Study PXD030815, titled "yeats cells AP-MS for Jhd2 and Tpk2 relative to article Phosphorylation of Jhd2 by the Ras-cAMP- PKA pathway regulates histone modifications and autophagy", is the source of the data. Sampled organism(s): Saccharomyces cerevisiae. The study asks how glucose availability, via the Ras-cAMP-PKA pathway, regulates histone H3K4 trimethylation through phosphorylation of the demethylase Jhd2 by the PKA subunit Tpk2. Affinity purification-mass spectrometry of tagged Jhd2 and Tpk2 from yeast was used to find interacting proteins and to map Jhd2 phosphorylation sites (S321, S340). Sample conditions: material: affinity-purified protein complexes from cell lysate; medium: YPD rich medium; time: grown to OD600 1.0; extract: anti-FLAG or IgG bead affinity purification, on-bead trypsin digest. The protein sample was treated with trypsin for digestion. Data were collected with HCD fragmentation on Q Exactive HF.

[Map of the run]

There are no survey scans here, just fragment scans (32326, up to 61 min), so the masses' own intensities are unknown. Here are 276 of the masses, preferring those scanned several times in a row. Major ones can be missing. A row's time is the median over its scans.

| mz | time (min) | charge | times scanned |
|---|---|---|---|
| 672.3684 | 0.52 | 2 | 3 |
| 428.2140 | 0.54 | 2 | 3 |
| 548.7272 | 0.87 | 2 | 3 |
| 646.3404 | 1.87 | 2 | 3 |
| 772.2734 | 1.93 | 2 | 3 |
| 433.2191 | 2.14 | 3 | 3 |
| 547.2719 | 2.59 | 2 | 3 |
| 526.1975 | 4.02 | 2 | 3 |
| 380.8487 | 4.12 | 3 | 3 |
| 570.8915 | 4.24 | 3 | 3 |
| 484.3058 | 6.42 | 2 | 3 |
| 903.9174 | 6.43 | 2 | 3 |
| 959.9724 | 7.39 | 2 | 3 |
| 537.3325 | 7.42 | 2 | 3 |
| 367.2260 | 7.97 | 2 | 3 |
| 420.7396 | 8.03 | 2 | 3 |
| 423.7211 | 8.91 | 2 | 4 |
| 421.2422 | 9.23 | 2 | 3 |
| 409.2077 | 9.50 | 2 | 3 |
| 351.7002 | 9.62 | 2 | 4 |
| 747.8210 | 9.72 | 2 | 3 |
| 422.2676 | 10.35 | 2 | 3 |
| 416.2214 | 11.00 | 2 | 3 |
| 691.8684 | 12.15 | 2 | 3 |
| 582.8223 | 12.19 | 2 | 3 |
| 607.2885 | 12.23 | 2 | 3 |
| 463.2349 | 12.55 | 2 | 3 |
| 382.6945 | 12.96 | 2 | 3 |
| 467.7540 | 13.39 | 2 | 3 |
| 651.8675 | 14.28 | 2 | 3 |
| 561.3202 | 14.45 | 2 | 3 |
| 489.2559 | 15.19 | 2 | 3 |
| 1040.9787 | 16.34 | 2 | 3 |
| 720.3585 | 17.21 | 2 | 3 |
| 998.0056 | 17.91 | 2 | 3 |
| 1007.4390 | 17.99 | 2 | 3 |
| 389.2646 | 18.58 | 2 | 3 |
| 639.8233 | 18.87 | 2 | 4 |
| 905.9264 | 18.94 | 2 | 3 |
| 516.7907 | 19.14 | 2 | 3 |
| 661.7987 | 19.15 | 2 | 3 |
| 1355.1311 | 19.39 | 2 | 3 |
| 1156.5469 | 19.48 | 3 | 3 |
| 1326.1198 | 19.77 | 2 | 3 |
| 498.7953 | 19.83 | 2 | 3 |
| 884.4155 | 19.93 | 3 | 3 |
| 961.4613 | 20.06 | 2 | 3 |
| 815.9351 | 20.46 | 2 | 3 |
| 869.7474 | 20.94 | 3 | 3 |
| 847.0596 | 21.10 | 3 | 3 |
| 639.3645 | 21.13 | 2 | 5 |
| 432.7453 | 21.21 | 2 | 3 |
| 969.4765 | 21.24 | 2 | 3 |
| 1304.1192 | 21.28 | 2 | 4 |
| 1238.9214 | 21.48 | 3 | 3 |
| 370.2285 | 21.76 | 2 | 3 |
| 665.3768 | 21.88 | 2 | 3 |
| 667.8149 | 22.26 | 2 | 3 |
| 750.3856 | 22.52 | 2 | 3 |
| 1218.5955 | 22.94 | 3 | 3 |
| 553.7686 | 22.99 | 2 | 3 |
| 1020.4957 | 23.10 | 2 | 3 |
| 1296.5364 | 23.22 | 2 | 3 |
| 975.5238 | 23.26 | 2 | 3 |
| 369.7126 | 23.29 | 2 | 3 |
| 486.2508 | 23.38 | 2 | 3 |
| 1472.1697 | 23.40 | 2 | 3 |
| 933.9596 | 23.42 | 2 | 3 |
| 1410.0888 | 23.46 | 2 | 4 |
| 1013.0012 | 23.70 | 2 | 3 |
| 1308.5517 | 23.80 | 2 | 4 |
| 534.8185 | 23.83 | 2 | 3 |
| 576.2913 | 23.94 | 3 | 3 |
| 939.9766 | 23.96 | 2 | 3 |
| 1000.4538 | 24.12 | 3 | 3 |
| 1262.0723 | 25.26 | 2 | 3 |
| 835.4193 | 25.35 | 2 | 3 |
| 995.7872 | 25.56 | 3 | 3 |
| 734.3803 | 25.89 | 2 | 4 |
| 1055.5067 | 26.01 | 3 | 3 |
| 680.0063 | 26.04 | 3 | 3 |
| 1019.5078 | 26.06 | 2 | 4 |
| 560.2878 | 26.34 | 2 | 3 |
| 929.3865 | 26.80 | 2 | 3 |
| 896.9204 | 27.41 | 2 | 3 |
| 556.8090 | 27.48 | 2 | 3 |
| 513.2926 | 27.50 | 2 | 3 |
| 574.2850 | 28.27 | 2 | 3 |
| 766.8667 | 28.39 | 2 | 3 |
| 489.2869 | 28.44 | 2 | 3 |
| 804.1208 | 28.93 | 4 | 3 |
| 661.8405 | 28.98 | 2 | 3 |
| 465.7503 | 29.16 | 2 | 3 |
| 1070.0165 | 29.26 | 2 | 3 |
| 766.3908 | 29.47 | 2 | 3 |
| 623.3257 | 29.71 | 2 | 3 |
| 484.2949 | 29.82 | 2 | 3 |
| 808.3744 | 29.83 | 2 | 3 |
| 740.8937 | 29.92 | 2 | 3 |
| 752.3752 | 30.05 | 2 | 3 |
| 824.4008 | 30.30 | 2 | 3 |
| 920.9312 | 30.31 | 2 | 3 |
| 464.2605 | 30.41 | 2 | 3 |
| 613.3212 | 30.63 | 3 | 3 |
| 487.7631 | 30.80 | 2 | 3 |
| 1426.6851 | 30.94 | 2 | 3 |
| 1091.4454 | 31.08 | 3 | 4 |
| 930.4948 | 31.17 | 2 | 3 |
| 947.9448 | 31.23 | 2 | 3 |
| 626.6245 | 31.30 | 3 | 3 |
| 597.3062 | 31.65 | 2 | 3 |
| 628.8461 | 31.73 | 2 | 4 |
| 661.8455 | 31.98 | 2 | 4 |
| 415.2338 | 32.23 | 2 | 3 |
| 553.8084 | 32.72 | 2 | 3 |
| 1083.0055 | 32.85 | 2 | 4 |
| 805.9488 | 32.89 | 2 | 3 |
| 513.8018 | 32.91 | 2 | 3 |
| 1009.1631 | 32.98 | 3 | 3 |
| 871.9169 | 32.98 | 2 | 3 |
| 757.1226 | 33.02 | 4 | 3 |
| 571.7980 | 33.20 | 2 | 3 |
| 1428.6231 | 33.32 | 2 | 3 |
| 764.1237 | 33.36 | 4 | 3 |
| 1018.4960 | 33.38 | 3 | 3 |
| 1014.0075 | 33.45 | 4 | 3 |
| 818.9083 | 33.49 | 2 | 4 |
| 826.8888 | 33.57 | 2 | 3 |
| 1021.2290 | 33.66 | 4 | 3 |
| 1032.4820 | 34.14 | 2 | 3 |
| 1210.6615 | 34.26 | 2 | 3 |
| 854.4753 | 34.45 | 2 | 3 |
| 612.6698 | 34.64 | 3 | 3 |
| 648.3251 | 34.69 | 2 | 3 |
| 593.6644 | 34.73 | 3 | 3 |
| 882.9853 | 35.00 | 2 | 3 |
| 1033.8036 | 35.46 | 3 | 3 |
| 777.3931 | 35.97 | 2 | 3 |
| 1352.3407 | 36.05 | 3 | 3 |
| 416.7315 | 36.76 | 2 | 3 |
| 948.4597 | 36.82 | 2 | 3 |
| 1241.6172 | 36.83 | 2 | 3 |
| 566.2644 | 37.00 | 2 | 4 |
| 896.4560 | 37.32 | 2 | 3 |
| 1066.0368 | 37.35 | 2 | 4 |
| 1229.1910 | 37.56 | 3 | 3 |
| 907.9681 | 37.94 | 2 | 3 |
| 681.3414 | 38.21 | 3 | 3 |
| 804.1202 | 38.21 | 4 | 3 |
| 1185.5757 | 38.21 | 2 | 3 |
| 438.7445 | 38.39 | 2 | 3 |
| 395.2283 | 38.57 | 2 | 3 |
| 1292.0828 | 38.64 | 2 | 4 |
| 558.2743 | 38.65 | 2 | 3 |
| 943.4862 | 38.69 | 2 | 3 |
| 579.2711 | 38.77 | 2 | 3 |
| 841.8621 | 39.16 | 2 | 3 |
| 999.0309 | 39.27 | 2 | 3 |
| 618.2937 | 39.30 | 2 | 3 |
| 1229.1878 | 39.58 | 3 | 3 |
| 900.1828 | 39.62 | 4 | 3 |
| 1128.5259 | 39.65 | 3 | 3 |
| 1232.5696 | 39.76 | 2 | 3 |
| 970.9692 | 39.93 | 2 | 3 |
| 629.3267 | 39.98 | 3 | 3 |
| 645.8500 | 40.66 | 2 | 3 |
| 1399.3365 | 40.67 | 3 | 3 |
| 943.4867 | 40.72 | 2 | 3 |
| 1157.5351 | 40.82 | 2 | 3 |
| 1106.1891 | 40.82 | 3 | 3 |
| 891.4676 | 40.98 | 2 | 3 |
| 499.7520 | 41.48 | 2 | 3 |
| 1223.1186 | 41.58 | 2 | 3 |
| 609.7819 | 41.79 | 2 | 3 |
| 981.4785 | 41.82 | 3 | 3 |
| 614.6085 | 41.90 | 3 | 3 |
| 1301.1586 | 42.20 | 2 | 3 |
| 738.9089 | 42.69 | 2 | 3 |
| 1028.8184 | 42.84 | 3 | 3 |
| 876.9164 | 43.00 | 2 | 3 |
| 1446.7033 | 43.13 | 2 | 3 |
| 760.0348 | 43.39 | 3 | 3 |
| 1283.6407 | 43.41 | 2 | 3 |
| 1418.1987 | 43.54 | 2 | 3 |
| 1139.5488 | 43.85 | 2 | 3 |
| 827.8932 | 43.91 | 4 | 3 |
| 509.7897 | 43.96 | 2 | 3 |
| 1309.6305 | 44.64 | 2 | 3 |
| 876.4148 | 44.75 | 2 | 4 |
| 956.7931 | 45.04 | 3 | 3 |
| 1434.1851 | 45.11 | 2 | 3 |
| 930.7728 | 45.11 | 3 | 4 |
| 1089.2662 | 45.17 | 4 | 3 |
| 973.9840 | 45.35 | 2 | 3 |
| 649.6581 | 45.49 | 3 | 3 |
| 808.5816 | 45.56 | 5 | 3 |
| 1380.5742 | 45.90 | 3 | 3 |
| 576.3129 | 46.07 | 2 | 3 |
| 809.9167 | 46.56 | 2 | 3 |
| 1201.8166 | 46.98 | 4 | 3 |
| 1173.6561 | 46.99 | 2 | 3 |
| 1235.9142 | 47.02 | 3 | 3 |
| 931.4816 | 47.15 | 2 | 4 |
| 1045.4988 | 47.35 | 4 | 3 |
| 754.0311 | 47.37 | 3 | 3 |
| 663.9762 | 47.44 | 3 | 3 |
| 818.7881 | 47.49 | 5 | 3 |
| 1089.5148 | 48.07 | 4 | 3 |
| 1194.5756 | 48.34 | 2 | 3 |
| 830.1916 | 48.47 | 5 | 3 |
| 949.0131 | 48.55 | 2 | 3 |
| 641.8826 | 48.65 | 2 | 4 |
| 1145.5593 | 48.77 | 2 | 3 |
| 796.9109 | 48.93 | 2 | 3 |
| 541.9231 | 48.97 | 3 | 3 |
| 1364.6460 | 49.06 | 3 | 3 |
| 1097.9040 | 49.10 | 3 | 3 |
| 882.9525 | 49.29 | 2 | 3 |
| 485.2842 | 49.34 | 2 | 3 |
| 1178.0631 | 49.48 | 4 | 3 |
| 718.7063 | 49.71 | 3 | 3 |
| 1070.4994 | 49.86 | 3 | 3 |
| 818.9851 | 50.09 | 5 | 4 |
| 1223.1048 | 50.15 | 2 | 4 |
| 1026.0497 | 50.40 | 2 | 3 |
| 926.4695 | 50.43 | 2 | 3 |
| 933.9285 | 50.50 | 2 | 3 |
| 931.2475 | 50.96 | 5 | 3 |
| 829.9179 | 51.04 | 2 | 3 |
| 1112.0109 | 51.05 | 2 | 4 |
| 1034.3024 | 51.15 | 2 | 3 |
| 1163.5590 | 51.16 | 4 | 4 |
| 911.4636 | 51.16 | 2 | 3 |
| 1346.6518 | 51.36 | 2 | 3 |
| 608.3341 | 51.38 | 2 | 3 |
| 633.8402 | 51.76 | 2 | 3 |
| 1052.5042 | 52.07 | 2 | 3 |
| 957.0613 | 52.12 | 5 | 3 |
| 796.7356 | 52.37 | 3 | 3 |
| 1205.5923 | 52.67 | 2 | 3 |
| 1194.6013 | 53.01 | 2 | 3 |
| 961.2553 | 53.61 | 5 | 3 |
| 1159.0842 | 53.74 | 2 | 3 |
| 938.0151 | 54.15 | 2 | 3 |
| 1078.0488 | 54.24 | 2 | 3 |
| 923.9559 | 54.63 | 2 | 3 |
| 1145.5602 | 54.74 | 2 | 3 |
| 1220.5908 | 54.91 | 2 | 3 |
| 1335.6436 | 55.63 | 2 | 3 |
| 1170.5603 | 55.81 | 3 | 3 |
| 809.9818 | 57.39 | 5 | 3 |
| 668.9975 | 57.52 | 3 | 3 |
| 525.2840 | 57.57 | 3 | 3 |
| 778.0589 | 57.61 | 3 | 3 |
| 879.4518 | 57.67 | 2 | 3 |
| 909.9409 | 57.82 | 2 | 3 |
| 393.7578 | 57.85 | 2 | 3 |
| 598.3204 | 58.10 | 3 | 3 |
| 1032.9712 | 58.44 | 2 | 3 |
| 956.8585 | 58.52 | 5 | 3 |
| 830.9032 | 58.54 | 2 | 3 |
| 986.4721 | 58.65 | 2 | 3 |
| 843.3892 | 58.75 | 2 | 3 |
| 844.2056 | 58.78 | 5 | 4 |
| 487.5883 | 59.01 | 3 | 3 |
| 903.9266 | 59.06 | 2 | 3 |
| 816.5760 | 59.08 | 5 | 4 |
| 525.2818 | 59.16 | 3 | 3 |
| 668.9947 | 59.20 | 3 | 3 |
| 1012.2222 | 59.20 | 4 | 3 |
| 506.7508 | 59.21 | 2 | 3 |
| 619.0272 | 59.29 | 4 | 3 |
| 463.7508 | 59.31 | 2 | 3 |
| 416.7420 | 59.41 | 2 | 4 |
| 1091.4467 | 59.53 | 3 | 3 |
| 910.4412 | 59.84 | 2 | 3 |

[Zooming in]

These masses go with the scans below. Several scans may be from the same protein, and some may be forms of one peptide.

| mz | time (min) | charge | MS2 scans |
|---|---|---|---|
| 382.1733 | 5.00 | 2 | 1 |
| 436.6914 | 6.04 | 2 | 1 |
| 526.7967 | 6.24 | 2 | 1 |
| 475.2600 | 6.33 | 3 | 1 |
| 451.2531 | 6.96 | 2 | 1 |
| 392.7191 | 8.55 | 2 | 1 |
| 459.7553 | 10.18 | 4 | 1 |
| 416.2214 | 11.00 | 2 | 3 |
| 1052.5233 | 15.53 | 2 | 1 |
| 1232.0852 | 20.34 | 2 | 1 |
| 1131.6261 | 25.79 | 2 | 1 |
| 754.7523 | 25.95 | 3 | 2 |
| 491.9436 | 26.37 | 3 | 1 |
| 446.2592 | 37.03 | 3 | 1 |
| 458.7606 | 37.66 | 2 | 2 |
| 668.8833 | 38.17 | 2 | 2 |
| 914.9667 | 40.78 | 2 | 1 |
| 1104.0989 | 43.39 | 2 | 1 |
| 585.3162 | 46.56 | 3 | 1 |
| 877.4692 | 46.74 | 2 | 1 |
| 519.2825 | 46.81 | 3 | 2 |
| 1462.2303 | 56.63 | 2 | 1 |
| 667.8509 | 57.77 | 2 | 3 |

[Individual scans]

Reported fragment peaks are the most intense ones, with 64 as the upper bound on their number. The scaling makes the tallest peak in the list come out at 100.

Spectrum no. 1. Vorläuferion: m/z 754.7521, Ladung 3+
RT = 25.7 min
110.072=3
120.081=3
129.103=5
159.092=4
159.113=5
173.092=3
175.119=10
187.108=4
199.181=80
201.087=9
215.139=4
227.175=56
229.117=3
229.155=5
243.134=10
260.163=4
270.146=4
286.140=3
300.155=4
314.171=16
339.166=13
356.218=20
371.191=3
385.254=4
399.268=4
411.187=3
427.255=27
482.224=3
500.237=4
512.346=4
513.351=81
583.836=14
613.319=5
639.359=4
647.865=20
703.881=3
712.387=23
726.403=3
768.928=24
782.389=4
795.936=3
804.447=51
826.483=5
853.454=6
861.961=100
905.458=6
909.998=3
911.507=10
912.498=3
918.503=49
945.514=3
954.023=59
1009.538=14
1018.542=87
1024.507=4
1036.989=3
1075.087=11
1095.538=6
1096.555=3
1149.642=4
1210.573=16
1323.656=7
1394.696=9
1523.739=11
Peak annotations:
173.092  int. EA-CO
175.119  y1
199.181  a2
201.087  int. EA
215.139  int. LE-CO
227.175  b2
229.117  int. ID
243.134  int. LE
300.155  int. AID
314.171  int. LEA
356.218  b3
371.191  int. IEQ
385.254  y3
427.255  b4
513.351  y4
583.836  y10^2+
647.865  y11^2+
712.387  y12^2+
726.403  b7
768.928  y13^2+
795.936  y14-NH3^2+
804.447  y14^2+
826.483  y7
853.454  y15-NH3^2+
861.961  y15^2+
909.998  y16-NH3^2+
918.503  y16^2+
945.514  y17-NH3^2+
954.023  y17^2+
1009.538  y18-H2O^2+
1018.542  y18^2+
1075.087  y19^2+
1149.642  y10-NH3
Candidate: LLEAIDAIEQPSRPTDKPLR (99%)
Source protein: Elongation factor 1-alpha (TEF1, P02994)

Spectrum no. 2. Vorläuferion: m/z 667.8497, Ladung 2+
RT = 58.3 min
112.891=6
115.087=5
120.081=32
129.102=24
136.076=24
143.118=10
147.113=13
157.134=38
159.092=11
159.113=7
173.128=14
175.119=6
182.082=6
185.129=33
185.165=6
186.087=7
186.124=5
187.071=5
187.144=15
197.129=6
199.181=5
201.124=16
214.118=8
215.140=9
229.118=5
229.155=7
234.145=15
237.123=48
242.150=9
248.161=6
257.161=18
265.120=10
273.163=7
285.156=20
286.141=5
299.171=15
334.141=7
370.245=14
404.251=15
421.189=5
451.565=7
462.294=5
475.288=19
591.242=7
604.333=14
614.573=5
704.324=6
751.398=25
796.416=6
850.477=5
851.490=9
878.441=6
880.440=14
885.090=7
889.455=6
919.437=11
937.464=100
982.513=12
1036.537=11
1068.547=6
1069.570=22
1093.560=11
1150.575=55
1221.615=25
Peak annotations:
120.081  Imm-F
129.102  y1-H2O
147.113  y1
157.134  a2
173.128  int. IS-CO
185.129  b2
186.087  int. AGG
187.071  int. GE
201.124  int. IS
214.118  int. GGV
234.145  y2
242.150  b3
285.156  int. AGGV
286.141  int. VGE
299.171  b4
334.141  int. GEF
404.251  y4
475.288  y5
604.333  y6
751.398  y7
880.440  y8
937.464  y9
1036.537  y10
1093.560  y11
1150.575  y12
1221.615  y13
Candidate: IAGGVGEFEAGISK (99%)
Source protein: Elongation factor 1-alpha (TEF1, P02994)

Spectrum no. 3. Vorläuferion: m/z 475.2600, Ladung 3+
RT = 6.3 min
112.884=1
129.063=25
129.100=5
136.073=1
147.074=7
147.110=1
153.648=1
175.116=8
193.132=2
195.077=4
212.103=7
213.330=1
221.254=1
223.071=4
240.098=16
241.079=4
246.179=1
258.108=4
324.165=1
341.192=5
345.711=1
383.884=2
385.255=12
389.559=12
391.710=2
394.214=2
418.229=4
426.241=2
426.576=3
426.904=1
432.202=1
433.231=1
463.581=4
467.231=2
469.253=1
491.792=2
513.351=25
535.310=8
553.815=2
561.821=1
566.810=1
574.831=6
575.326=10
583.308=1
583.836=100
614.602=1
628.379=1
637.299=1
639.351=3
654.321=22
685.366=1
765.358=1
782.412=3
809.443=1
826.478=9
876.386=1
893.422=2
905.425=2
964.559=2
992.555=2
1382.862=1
Relative to scan 1, this peptide measures about 838.48 Da lighter. Shared peaks include scan 1's y3, y4, y7 and y10^2+.
Peak annotations:
193.132  y3^2+
240.098  b2-H2O
241.079  b2-NH3
258.108  b2
341.192  int. PSR
385.255  y3
389.559  y10^3+
469.253  parent-H2O^3+
491.792  y8^2+
513.351  y4
535.310  y9^2+
574.831  y10-H2O^2+
575.326  y10-NH3^2+
583.836  y10^2+
628.379  y5
639.351  y11-NH3^2+
654.321  int. PSRPTD
826.478  y7
Candidate: EQPSRPTDKPLR (99%)
Source protein: Elongation factor 1-alpha (TEF1, P02994)

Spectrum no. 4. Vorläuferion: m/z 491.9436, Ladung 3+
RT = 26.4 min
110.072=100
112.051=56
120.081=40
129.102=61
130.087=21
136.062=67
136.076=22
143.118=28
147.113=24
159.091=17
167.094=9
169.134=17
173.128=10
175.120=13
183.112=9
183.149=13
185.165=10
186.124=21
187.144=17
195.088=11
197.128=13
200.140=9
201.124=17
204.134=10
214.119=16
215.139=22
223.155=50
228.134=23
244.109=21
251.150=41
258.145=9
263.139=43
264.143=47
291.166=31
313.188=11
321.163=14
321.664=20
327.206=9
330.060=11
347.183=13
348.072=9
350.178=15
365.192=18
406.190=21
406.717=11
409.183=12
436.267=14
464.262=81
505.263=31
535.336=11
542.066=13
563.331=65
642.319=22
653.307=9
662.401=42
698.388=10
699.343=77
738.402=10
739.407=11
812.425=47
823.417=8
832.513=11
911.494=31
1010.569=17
Peak annotations:
110.072  Imm-H
129.102  y1-H2O
130.087  y1-NH3
147.113  y1
186.124  y2-H2O
195.088  y4-NH3^2+
200.140  int. IN-CO
204.134  y2
214.119  int. NV
223.155  a2
228.134  int. IN
251.150  b2
291.166  y3
313.188  int. NVV
321.664  y6^2+
327.206  int. INV
347.183  b3-H2O
350.178  y7^2+
365.192  b3
406.190  y4
406.717  y8^2+
409.183  int. GHVD
436.267  a4
464.262  b4
505.263  y5
535.336  a5
563.331  b5
642.319  y6
662.401  b6
699.343  y7
812.425  y8
832.513  b8
911.494  y9
1010.569  y10
Candidate: HINVVVIGHVDSGK (99%)
Source protein: Elongation factor 1-alpha (TEF1, P02994)

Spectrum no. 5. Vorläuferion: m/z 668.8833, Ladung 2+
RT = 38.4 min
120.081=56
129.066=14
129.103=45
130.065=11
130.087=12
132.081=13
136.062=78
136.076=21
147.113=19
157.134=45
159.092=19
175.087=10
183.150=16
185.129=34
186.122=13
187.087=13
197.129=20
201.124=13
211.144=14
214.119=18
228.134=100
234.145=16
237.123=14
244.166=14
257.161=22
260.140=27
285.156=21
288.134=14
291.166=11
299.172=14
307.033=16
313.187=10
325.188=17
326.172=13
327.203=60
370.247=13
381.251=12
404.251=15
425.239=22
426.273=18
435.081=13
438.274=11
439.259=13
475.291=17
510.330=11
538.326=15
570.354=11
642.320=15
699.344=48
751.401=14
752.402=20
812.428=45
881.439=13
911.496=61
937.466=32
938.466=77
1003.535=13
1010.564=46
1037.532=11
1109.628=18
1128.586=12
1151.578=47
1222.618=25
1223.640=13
Against scan 4, this peptide measures about 137.06 Da lighter. Recurring here: that scan's y1, y3, y6, y7, y8, y9 and y10. Shifted by that mass: that scan's b3 to 228.134 (b2 here), b4 to 327.203 (b3 here), b5 to 426.273 (b4 here).
Peak annotations:
129.103  y1-H2O
130.087  y1-NH3
147.113  y1
186.122  y2-H2O
228.134  b2
291.166  y3
313.187  int. NVV
327.203  b3
426.273  b4
642.320  y6
699.344  y7
812.428  y8
911.496  y9
1010.564  y10
1109.628  y11
Candidate: INVVVIGHVDSGK (99%)
Source protein: Elongation factor 1-alpha (TEF1, P02994)

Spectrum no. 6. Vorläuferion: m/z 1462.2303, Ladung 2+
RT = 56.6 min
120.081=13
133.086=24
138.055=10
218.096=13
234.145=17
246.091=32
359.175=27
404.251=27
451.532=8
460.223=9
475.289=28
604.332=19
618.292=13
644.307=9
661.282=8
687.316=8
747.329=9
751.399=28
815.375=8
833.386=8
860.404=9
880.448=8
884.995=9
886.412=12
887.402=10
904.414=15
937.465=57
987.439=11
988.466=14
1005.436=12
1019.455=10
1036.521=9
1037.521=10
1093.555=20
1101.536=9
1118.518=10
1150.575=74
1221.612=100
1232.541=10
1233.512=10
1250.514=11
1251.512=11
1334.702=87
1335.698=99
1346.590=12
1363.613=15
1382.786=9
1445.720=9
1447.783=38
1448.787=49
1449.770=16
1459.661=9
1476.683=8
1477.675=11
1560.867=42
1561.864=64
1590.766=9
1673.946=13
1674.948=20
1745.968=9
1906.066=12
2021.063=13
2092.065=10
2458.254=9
Compared with scan 2, this peptide measures about 1588.76 Da heavier. Shared peaks include scan 2's y5, y6, y7, y8, y9, y11, y12 and y13.
Peak annotations:
120.081  Imm-F
218.096  a2
234.145  y2
246.091  b2
359.175  b3
404.251  y4
460.223  b4
475.289  y5
604.332  y6
618.292  b6
687.316  b7-H2O
751.399  y7
815.375  b8-H2O
833.386  b8
880.448  y8
886.412  b9-H2O
887.402  b9-NH3
904.414  b9
937.465  y9
1019.455  b10
1093.555  y11
1150.575  y12
1221.612  y13
1250.514  b12
1251.512  b12 iso1
1334.702  y14
1335.698  y14 iso1
1363.613  b13
1447.783  y15
1448.787  y15 iso1
1459.661  b14-NH3
1476.683  b14
1477.675  b14 iso1
1560.867  y16
1561.864  y16 iso1
1673.946  y17
1674.948  y17 iso1
Candidate: NMITGTSQADC[+57.0215]AILIIAGGVGEFEAGISK (99%)
Source protein: Elongation factor 1-alpha (TEF1, P02994)

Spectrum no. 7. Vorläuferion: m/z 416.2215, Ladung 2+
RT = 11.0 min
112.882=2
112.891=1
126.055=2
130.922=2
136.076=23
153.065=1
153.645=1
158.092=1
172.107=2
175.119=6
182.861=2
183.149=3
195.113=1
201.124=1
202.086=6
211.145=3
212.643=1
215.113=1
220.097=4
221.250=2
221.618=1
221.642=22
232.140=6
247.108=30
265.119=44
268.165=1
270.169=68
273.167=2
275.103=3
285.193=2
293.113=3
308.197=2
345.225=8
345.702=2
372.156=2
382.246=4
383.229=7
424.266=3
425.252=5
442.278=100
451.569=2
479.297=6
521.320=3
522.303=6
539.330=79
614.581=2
Peak annotations:
136.076  Imm-Y
158.092  y1-NH3
175.119  y1
183.149  int. PL-CO
195.113  int. PP
211.145  int. PL
215.113  y2-NH3
221.642  y4^2+
232.140  y2
265.119  a2
268.165  int. PLG
270.169  y5^2+
275.103  b2-H2O
293.113  b2
308.197  int. PPL
345.225  y3
372.156  b3-H2O
424.266  y4-H2O
425.252  y4-NH3
442.278  y4
522.303  y5-NH3
539.330  y5
Candidate: EYPPLGR (99%)
Source protein: Elongation factor 1-alpha (TEF1, P02994)

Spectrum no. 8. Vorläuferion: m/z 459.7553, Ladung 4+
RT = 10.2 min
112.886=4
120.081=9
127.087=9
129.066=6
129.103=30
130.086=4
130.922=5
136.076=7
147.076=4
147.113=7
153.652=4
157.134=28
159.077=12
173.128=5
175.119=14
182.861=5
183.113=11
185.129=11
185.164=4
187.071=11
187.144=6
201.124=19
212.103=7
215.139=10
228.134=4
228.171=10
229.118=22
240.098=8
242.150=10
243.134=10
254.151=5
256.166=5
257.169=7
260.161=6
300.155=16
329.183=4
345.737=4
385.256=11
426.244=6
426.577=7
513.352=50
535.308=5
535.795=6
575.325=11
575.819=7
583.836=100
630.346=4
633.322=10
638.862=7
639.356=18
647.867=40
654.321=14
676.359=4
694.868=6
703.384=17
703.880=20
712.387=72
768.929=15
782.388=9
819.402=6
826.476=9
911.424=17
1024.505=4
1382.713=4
Relative to scan 3, this peptide measures about 412.23 Da heavier. Shared peaks include that scan's y3, y4, y7, y9^2+ and y10^2+.
Peak annotations:
157.134  int. AI-CO
159.077  int. DA-CO
175.119  y1
185.129  int. AI
187.071  int. DA
201.124  a2
215.139  int. IE-CO
229.118  b2
243.134  int. IE
300.155  b3
385.256  y3
513.352  y4
535.308  y9^2+
575.325  y10-NH3^2+
583.836  y10^2+
638.862  y11-H2O^2+
639.356  y11-NH3^2+
647.867  y11^2+
654.321  int. PSRPTD
703.384  y12-H2O^2+
703.880  y12-NH3^2+
712.387  y12^2+
768.929  y13^2+
826.476  y7
Candidate: IDAIEQPSRPTDKPLR (99%)
Source protein: Elongation factor 1-alpha (TEF1, P02994)

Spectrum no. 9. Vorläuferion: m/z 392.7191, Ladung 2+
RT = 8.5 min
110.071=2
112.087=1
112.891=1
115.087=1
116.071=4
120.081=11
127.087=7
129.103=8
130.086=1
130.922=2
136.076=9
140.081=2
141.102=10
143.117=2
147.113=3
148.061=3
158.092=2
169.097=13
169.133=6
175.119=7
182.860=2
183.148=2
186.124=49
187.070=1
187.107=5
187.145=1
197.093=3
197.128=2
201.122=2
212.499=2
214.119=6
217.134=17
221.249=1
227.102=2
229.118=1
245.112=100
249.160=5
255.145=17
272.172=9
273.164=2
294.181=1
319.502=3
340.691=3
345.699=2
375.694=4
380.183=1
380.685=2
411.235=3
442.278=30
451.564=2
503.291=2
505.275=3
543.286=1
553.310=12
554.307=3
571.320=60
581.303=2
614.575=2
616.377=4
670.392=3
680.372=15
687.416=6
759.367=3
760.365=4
Peak annotations:
112.087  Imm-R-NH3
158.092  y1-NH3
175.119  y1
186.124  a2
187.070  int. EG
197.093  b2-NH3
201.122  int. VE-CO
214.119  b2
229.118  int. VE
255.145  y2-NH3
272.172  y2
442.278  y4
553.310  y5-H2O
571.320  y5
670.392  y6
Candidate: NVEGLPR (98%)
Source protein: RNA annealing protein YRA1 (YRA1, Q12159)

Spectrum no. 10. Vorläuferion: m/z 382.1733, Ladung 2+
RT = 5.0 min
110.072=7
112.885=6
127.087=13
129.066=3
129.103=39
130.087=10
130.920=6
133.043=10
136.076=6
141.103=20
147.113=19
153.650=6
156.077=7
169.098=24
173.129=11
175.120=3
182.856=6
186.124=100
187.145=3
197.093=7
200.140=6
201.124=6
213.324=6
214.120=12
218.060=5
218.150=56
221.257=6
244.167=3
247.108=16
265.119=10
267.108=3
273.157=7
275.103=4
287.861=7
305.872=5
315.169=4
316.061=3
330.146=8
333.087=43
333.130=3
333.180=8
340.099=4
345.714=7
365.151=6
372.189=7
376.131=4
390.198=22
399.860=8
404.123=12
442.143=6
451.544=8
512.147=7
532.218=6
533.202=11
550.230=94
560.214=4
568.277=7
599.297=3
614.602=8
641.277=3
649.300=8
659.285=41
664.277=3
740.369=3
Peak annotations:
129.103  y1-H2O
130.087  y1-NH3
133.043  Imm-C(cam)
147.113  y1
186.124  a2
197.093  b2-NH3
200.140  y2-H2O
201.124  y2-NH3
214.120  b2
218.060  int. C[+57.0215]G
218.150  y2
267.108  y5-NH3^2+
315.169  y3-H2O
333.087  int. C[+57.0215]GD
333.180  y3
372.189  y4-H2O
390.198  y4
404.123  int. C[+57.0215]GDA
532.218  y5-H2O
533.202  y5-NH3
550.230  y5
649.300  y6
Candidate: NVC[+57.0215]GDAK (99%)
Source protein: Elongation factor 1-alpha (TEF1, P02994)

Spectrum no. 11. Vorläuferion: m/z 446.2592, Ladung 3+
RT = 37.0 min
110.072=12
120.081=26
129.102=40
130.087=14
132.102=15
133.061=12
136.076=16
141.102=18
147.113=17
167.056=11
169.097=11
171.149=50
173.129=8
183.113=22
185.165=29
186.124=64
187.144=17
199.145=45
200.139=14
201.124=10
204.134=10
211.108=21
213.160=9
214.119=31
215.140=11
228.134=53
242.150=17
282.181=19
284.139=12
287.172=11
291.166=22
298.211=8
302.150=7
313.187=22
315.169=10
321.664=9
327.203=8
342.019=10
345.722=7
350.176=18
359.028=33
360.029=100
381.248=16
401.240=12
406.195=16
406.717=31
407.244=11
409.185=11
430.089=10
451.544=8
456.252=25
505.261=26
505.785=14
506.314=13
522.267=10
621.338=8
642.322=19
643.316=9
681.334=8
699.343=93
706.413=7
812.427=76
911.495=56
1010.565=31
Same neutral mass as scan 5, at another charge. The peaks in common include that scan's b3, y1, y3, y6, y7, y8, y9 and y10.
Peak annotations:
110.072  Imm-H
129.102  y1-H2O
130.087  y1-NH3
147.113  y1
171.149  int. VV-CO
185.165  int. VI-CO
186.124  y2-H2O
199.145  int. VV
200.139  a2
204.134  y2
211.108  b2-NH3
213.160  int. VI
214.119  int. NV
228.134  b2
291.166  y3
298.211  int. VVV
313.187  int. NVV
321.664  y6^2+
327.203  b3
350.176  y7^2+
406.195  y4
406.717  y8^2+
409.185  int. GHVD
456.252  y9^2+
505.261  y5
505.785  y10^2+
642.322  y6
681.334  y7-H2O
699.343  y7
812.427  y8
911.495  y9
1010.565  y10
Candidate: INVVVIGHVDSGK (99%)
Source protein: Elongation factor 1-alpha (TEF1, P02994)

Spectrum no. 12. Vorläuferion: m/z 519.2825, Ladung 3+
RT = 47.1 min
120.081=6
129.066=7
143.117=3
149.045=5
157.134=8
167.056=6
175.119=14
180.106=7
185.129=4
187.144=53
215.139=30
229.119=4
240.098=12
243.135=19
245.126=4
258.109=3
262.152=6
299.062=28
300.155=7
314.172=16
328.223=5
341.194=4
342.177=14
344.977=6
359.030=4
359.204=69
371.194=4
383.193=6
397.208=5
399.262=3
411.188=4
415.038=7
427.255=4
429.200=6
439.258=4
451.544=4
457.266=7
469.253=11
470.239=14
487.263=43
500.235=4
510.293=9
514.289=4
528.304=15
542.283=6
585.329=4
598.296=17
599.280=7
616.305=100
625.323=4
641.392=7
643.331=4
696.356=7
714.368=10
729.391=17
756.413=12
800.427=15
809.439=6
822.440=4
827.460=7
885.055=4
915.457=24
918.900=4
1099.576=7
Peak annotations:
157.134  int. AI-CO
175.119  y1
180.106  y3^2+
185.129  int. AI
187.144  a2
215.139  b2
229.119  int. ID
240.098  int. EQ-H2O
243.135  int. LE
245.126  y2-NH3
258.109  int. EQ
262.152  y2
300.155  int. AID
314.172  int. LEA
328.223  b3
341.194  y3-H2O
342.177  y3-NH3
359.204  y3
371.194  int. IEQ
427.255  int. LLEA
429.200  int. EAID
439.258  b4-H2O
457.266  b4
469.253  y4-H2O
470.239  y4-NH3
487.263  y4
510.293  b5-H2O
528.304  b5
598.296  y5-H2O
599.280  y5-NH3
616.305  y5
641.392  b6
729.391  y6
756.413  b7
800.427  y7
809.439  b8-H2O
827.460  b8
915.457  y8
1099.576  y10
Candidate: TLLEAIDAIEQPSR (99%)
Source protein: Elongation factor 1-alpha (TEF1, P02994)

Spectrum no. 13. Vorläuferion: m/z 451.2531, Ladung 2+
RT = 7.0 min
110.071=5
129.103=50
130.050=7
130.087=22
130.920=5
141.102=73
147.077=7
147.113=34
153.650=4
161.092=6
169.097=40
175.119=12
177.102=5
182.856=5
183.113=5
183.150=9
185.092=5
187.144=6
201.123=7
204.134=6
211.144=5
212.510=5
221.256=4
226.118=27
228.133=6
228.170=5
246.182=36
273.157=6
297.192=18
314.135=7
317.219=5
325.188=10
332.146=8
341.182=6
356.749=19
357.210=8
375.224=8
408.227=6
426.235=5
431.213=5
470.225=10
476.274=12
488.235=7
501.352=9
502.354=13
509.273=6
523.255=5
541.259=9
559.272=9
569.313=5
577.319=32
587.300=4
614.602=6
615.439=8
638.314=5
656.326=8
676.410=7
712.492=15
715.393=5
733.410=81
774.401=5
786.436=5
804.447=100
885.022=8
Peak annotations:
129.103  y1-H2O
130.087  y1-NH3
141.102  a2
147.113  y1
169.097  b2
183.113  int. VT-H2O
201.123  int. VT
226.118  b3
228.133  int. AGV
228.170  y2-H2O
246.182  y2
297.192  a4
314.135  int. TTE-H2O
325.188  b4
332.146  int. TTE
357.210  y3-H2O
375.224  y3
408.227  b5-H2O
426.235  b5
431.213  int. VTTE
476.274  y4
509.273  b6-H2O
577.319  y5
638.314  b7-H2O
656.326  b7
715.393  y7-H2O
733.410  y7
786.436  y8-H2O
804.447  y8
Candidate: PAGVTTEVK (99%)
Source protein: Elongation factor 1-alpha (TEF1, P02994)

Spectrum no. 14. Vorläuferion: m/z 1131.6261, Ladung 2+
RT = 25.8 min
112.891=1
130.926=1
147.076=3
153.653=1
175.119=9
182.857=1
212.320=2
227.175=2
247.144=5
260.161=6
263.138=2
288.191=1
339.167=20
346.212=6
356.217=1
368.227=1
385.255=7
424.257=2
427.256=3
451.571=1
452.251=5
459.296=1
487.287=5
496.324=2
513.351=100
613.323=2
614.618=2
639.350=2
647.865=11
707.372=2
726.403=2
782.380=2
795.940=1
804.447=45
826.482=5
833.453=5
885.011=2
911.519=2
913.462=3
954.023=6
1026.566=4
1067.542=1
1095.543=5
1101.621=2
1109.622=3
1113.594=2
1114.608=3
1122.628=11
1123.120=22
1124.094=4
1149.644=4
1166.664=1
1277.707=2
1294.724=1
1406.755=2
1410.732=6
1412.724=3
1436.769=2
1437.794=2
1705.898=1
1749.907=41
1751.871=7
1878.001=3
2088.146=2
Same neutral mass as scan 1, in a different charge state and at about the same time. Shared peaks include scan 1's b7, y1, y3, y4, y7, y11^2+, y14^2+ and y17^2+.
Peak annotations:
175.119  y1
227.175  b2
356.217  b3
368.227  y3-NH3
385.255  y3
427.256  b4
496.324  y4-NH3
513.351  y4
639.350  y11-NH3^2+
647.865  y11^2+
726.403  b7
795.940  y14-NH3^2+
804.447  y14^2+
826.482  y7
954.023  y17^2+
1122.628  parent-H2O^2+
1123.120  parent-NH3^2+
1149.644  y10-NH3
1166.664  y10
1277.707  y11-NH3
1294.724  y11
1436.769  b13
1705.898  y15-NH3
1749.907  b16
1878.001  b17
2088.146  b19
Candidate: LLEAIDAIEQPSRPTDKPLR (99%)
Source protein: Elongation factor 1-alpha (TEF1, P02994)

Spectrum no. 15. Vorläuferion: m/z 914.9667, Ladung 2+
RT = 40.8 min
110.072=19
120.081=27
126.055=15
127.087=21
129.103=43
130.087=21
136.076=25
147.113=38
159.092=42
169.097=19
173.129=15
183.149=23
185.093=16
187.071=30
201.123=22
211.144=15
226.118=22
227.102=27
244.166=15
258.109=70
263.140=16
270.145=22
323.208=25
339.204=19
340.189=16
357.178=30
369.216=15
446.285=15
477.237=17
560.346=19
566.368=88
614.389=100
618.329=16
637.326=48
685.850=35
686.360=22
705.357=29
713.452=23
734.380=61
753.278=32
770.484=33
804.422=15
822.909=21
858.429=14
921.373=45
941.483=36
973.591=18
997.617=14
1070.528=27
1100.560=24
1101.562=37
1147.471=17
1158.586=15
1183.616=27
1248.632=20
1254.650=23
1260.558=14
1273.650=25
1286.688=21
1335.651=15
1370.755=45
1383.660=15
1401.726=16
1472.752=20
Peak annotations:
129.103  y1-H2O
130.087  y1-NH3
147.113  y1
159.092  Imm-W
187.071  b2
258.109  b3
270.145  int. PAT
357.178  b4
369.216  int. VPAT
614.389  y6
713.452  y7
770.484  y8
997.617  y10
1286.688  y12
1383.660  b13
1472.752  y13
Candidate: DAAVWC[+57.0215]ENLGVPATVVK (99%)
Source protein: DNA damage tolerance protein RHC31 (AOS1, Q06624)

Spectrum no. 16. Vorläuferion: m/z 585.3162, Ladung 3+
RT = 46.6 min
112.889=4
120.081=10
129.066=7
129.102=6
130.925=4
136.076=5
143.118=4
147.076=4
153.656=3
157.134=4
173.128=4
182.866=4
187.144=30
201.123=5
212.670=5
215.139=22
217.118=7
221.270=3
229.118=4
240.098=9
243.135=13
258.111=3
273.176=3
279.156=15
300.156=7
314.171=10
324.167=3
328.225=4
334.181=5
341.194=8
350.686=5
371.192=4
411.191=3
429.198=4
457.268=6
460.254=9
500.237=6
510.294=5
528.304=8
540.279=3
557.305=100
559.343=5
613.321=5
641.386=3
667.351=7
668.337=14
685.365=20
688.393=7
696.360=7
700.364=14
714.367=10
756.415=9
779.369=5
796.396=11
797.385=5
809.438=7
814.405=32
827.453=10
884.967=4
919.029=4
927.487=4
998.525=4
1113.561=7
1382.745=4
Relative to scan 12, this peptide measures about 198.10 Da heavier. The peaks in common include that scan's b2, b3, b4, b5, b6, b7 and b8. Moved by the same mass, divided by the ion's charge: scan 12's y2 to 460.254 (y4 here), y3 to 557.305 (y5 here), y3^2+ to 279.156 (y5^2+ here), y4 to 685.365 (y6 here), y5 to 814.405 (y7 here).
Peak annotations:
187.144  a2
201.123  int. ID-CO
215.139  b2
217.118  y2
229.118  int. ID
240.098  int. EQ-H2O
243.135  int. LE
258.111  int. EQ
279.156  y5^2+
300.156  int. AID
314.171  int. LEA
328.225  b3
334.181  y6-H2O^2+
341.194  int. PSR
371.192  int. IEQ
429.198  int. EAID
457.268  b4
460.254  y4
510.294  b5-H2O
528.304  b5
540.279  y5-NH3
557.305  y5
641.386  b6
667.351  y6-H2O
668.337  y6-NH3
685.365  y6
756.415  b7
796.396  y7-H2O
797.385  y7-NH3
809.438  b8-H2O
814.405  y7
827.453  b8
927.487  y8
998.525  y9
1113.561  y10
Candidate: TLLEAIDAIEQPSRPT (99%)
Source protein: Elongation factor 1-alpha (TEF1, P02994)

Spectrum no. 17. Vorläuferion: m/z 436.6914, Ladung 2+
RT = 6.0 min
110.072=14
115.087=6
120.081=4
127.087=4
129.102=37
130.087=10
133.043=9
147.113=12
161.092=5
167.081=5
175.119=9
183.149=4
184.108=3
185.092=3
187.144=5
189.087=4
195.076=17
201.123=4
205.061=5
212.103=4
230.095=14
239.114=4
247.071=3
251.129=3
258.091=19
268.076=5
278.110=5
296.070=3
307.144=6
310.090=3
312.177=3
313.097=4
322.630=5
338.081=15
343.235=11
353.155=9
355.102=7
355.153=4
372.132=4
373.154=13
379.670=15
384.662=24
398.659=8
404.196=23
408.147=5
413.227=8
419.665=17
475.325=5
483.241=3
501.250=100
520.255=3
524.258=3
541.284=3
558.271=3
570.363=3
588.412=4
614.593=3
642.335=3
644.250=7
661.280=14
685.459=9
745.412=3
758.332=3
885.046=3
Peak annotations:
129.102  y1-H2O
130.087  y1-NH3
133.043  Imm-C(cam)
147.113  y1
184.108  a2
195.076  b2-NH3
212.103  b2
230.095  int. PC[+57.0215]-CO
251.129  y4^2+
258.091  int. PC[+57.0215]
307.144  y2
322.630  y5-NH3^2+
372.132  b3
379.670  y6^2+
404.196  y3
483.241  y4-H2O
501.250  y4
644.250  y5-NH3
661.280  y5
758.332  y6
Candidate: NPC[+57.0215]PPC[+57.0215]K (99%)

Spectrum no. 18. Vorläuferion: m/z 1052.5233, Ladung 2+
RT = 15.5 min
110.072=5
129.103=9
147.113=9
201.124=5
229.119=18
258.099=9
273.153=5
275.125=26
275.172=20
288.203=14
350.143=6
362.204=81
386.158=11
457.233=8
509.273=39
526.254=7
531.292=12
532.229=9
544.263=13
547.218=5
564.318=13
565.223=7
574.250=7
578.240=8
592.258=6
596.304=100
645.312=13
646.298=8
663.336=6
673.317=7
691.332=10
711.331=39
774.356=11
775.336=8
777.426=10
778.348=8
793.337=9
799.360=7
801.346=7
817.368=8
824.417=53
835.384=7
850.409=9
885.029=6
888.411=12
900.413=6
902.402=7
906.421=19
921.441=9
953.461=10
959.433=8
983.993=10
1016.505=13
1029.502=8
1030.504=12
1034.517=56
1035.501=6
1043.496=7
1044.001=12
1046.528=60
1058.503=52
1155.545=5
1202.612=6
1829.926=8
Peak annotations:
110.072  Imm-H
129.103  y1-H2O
147.113  y1
275.125  b2
386.158  b3-H2O
532.229  b4
564.318  y5
645.312  b5
774.356  b6
777.426  y7
799.360  b15^2+
902.402  b7
959.433  b8
983.993  y18^2+
1029.502  y10-NH3
1030.504  a9
1043.496  parent-H2O^2+
1044.001  parent-NH3^2+
1046.528  y10
1058.503  b9
1155.545  b10
1202.612  y12
1829.926  y17
Candidate: HHEQLEQGVPGDNVGFNVK (90%)
Source protein: Elongation factor 1-alpha (TEF1, P02994)

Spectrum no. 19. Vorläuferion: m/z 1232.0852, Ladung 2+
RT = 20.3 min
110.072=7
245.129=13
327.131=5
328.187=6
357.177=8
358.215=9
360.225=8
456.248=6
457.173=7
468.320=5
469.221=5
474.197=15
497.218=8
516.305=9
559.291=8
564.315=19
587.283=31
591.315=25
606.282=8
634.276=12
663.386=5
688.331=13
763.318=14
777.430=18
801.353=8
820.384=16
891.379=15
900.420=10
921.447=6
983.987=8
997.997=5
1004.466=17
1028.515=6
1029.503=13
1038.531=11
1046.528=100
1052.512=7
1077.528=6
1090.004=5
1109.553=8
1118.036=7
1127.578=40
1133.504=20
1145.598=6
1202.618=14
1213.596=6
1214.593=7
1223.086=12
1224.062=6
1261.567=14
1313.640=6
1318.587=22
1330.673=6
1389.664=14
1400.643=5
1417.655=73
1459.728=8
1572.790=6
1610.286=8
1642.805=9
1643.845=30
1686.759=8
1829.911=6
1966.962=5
Compared with scan 18, the neutral mass is about 359.12 Da heavier. The peaks in common include that scan's y5, y7, y10, y12, y17 and y18^2+. Moved by the same mass: scan 18's b6 to 1133.504 (b9 here), b9 to 1417.655 (b12 here).
Peak annotations:
110.072  Imm-H
360.225  y3
469.221  a4
497.218  b4
564.315  y5
606.282  a5
634.276  b5
663.386  y6
763.318  b6
777.430  y7
891.379  b7
983.987  y18^2+
1004.466  b8
1028.515  y10-H2O
1029.503  y10-NH3
1046.528  y10
1052.512  y19^2+
1118.036  y20^2+
1127.578  y11-H2O
1133.504  b9
1145.598  y11
1202.618  y12
1223.086  parent-H2O^2+
1261.567  b10
1313.640  y13-NH3
1318.587  b11
1330.673  y13
1389.664  a12
1400.643  b12-NH3
1417.655  b12
1459.728  y14
1572.790  y15
1686.759  b15
1829.911  y17
1966.962  y18
Candidate: VEMHHEQLEQGVPGDNVGFNVK (99%)
Source protein: Elongation factor 1-alpha (TEF1, P02994)

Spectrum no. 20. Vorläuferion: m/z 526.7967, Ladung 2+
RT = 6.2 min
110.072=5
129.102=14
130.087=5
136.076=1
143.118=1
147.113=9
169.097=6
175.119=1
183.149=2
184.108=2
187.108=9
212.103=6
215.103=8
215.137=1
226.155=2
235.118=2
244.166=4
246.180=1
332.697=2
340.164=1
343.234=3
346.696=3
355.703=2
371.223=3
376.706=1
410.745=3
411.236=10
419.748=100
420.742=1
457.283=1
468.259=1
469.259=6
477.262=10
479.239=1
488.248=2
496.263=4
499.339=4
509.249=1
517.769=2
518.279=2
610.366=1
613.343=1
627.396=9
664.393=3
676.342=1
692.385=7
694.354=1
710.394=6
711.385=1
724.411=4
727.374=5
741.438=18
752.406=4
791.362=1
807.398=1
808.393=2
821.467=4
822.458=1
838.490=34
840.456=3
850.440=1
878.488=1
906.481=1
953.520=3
Peak annotations:
129.102  y1-H2O
130.087  y1-NH3
147.113  y1
184.108  int. PN-CO
187.108  a2
212.103  int. PN
215.103  b2
246.180  y2
340.164  int. PNQ
343.234  y3
371.223  y6^2+
411.236  y7-NH3^2+
419.748  y7^2+
468.259  y8-H2O^2+
477.262  y8^2+
496.263  int. PNQR
499.339  y4
518.279  parent-NH3^2+
610.366  y5-NH3
627.396  y5
692.385  int. PNQRPV
724.411  y6-NH3
741.438  y6
821.467  y7-NH3
838.490  y7
878.488  a8
906.481  b8
953.520  y8
Candidate: VDPNQRPVK (99%)
Source protein: RNA annealing protein YRA1 (YRA1, Q12159)

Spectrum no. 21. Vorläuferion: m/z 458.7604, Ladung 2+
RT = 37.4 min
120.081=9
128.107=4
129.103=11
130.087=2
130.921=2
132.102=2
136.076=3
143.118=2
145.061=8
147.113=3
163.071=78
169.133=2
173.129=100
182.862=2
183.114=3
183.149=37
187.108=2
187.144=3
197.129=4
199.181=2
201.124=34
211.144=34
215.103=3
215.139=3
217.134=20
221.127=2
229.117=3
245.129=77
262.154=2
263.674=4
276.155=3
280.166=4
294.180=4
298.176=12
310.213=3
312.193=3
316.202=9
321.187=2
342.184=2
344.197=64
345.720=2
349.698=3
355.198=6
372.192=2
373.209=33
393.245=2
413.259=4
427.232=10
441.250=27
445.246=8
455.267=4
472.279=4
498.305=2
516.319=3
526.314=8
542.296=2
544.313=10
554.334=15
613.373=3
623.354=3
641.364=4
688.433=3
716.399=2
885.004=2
Peak annotations:
120.081  Imm-F
145.061  y2-H2O
163.071  y2
169.133  int. VP-CO
173.129  a2
183.114  b2-H2O
183.149  int. PI-CO
197.129  int. VP
201.124  b2
211.144  int. PI
217.134  int. PF-CO
245.129  int. PF
276.155  y3
280.166  b3-H2O
298.176  b3
310.213  int. VPI
344.197  int. VPF
355.198  y4-H2O
373.209  y4
427.232  b4-H2O
441.250  int. PFVP
445.246  b4
472.279  y5
516.319  a5
544.313  b5
554.334  int. PFVPI
613.373  a6
623.354  b6-H2O
641.364  b6
716.399  y7
Candidate: TVPFVPISG (99%)
Source protein: Elongation factor 1-alpha (TEF1, P02994)

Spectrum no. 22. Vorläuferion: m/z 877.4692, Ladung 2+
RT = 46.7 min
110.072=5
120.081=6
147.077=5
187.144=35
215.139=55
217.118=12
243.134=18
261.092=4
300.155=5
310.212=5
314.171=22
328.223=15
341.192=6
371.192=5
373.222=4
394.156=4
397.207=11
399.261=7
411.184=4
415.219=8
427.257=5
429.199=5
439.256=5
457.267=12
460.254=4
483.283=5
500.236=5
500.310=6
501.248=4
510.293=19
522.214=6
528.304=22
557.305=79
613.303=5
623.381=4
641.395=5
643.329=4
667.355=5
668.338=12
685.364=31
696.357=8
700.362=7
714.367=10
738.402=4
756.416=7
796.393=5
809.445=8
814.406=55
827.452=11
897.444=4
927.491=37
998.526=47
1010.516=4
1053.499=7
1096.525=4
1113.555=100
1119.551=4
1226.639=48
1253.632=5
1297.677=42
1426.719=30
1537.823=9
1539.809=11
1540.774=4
Same neutral mass as scan 16, at another charge and at about the same time. Shared peaks include that scan's y2, y4, y5, y6, y7, y8, y9 and y10.
Peak annotations:
187.144  a2
215.139  b2
217.118  y2
243.134  int. LE
300.155  int. AID
310.212  b3-H2O
314.171  int. LEA
328.223  b3
341.192  int. PSR
371.192  int. IEQ
373.222  y3
427.257  int. LLEA
429.199  int. EAID
439.256  b4-H2O
457.267  b4
460.254  y4
500.310  a5
510.293  b5-H2O
528.304  b5
557.305  y5
623.381  b6-H2O
667.355  y6-H2O
668.338  y6-NH3
685.364  y6
738.402  b7-H2O
756.416  b7
796.393  y7-H2O
809.445  b8-H2O
814.406  y7
827.452  b8
927.491  y8
998.526  y9
1096.525  y10-NH3
1113.555  y10
1226.639  y11
1297.677  y12
1426.719  y13
1537.823  b14
1539.809  y14
Candidate: TLLEAIDAIEQPSRPT (99%)
Source protein: Elongation factor 1-alpha (TEF1, P02994)

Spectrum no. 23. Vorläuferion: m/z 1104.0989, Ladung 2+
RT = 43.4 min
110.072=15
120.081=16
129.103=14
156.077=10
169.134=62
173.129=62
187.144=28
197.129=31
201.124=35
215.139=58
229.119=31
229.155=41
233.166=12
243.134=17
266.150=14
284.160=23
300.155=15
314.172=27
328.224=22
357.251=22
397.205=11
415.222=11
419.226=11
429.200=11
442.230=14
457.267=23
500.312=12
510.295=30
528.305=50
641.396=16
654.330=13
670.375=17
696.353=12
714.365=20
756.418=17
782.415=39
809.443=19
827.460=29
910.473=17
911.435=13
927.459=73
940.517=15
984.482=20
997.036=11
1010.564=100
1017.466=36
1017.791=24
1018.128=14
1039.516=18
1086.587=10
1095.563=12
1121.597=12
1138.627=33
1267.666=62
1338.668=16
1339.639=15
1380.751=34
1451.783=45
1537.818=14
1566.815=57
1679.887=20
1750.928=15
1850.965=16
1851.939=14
Relative to scan 16, this peptide measures about 453.26 Da heavier. The peaks in common include scan 16's b2, b3, b4, b5, b6, b7 and b8. Shifted by that mass: that scan's y2 to 670.375 (y6 here), y5 to 1010.564 (y9 here), y6 to 1138.627 (y10 here), y7 to 1267.666 (y11 here), y8 to 1380.751 (y12 here).
Peak annotations:
187.144  a2
197.129  b2-H2O
201.124  int. ID-CO
215.139  b2
229.119  int. ID
229.155  y2
243.134  int. LE
300.155  int. AID
314.172  int. LEA
328.224  b3
357.251  y3
429.200  int. EAID
442.230  int. AIEQ
457.267  b4
500.312  a5
510.295  b5-H2O
528.305  b5
641.396  b6
670.375  y6
756.418  b7
809.443  b8-H2O
827.460  b8
997.036  y18^2+
1010.564  y9
1121.597  y10-NH3
1138.627  y10
1267.666  y11
1380.751  y12
1451.783  y13
1537.818  b14
1566.815  y14
1679.887  y15
1750.928  y16
1850.965  b17
Candidate: TLLEAIDAIEQPSRPTDKPL (99%)
Source protein: Elongation factor 1-alpha (TEF1, P02994)

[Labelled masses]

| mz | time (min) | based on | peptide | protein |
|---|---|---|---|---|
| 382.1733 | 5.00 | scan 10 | NVC[+57.0215]GDAK | TEF1 |
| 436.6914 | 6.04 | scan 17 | NPC[+57.0215]PPC[+57.0215]K | - |
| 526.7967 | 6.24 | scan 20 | VDPNQRPVK | YRA1 |
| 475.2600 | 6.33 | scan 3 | EQPSRPTDKPLR | TEF1 |
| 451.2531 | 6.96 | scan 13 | PAGVTTEVK | TEF1 |
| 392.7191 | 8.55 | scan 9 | NVEGLPR | YRA1 |
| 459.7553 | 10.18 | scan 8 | IDAIEQPSRPTDKPLR | TEF1 |
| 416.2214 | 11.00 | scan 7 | EYPPLGR | TEF1 |
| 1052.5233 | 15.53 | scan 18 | HHEQLEQGVPGDNVGFNVK | TEF1 |
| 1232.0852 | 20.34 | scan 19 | VEMHHEQLEQGVPGDNVGFNVK | TEF1 |
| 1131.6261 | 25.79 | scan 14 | LLEAIDAIEQPSRPTDKPLR | TEF1 |
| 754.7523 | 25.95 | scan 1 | LLEAIDAIEQPSRPTDKPLR | TEF1 |
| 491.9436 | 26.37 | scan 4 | HINVVVIGHVDSGK | TEF1 |
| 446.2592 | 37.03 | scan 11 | INVVVIGHVDSGK | TEF1 |
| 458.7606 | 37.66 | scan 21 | TVPFVPISG | TEF1 |
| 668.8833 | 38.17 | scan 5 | INVVVIGHVDSGK | TEF1 |
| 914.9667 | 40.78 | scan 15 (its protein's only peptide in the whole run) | DAAVWC[+57.0215]ENLGVPATVVK | AOS1 (rests on one peptide) |
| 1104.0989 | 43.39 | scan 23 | TLLEAIDAIEQPSRPTDKPL | TEF1 |
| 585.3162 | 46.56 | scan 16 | TLLEAIDAIEQPSRPT | TEF1 |
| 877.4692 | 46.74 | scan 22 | TLLEAIDAIEQPSRPT | TEF1 |
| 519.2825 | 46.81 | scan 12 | TLLEAIDAIEQPSR | TEF1 |
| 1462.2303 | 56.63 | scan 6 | NMITGTSQADC[+57.0215]AILIIAGGVGEFEAGISK | TEF1 |
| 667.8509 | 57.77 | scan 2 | IAGGVGEFEAGISK | TEF1 |

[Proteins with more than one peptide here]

- Scans 1, 2, 3, 4, 5, 6, 7, 8, 10, 11, 12, 13, 14, 16, 18, 19, 21, 22 and 23: 16 peptides of Elongation factor 1-alpha (TEF1, P02994). These scans cover residues 7-20, 101-129, 185-193, 225-245, 280-288, 290-311, 322-328 and 415-421 of its 458 residues.
- Scans 9 and 20: 2 peptides of RNA annealing protein YRA1 (YRA1, Q12159). These scans cover residues 81-87 and 157-165 of its 226 residues.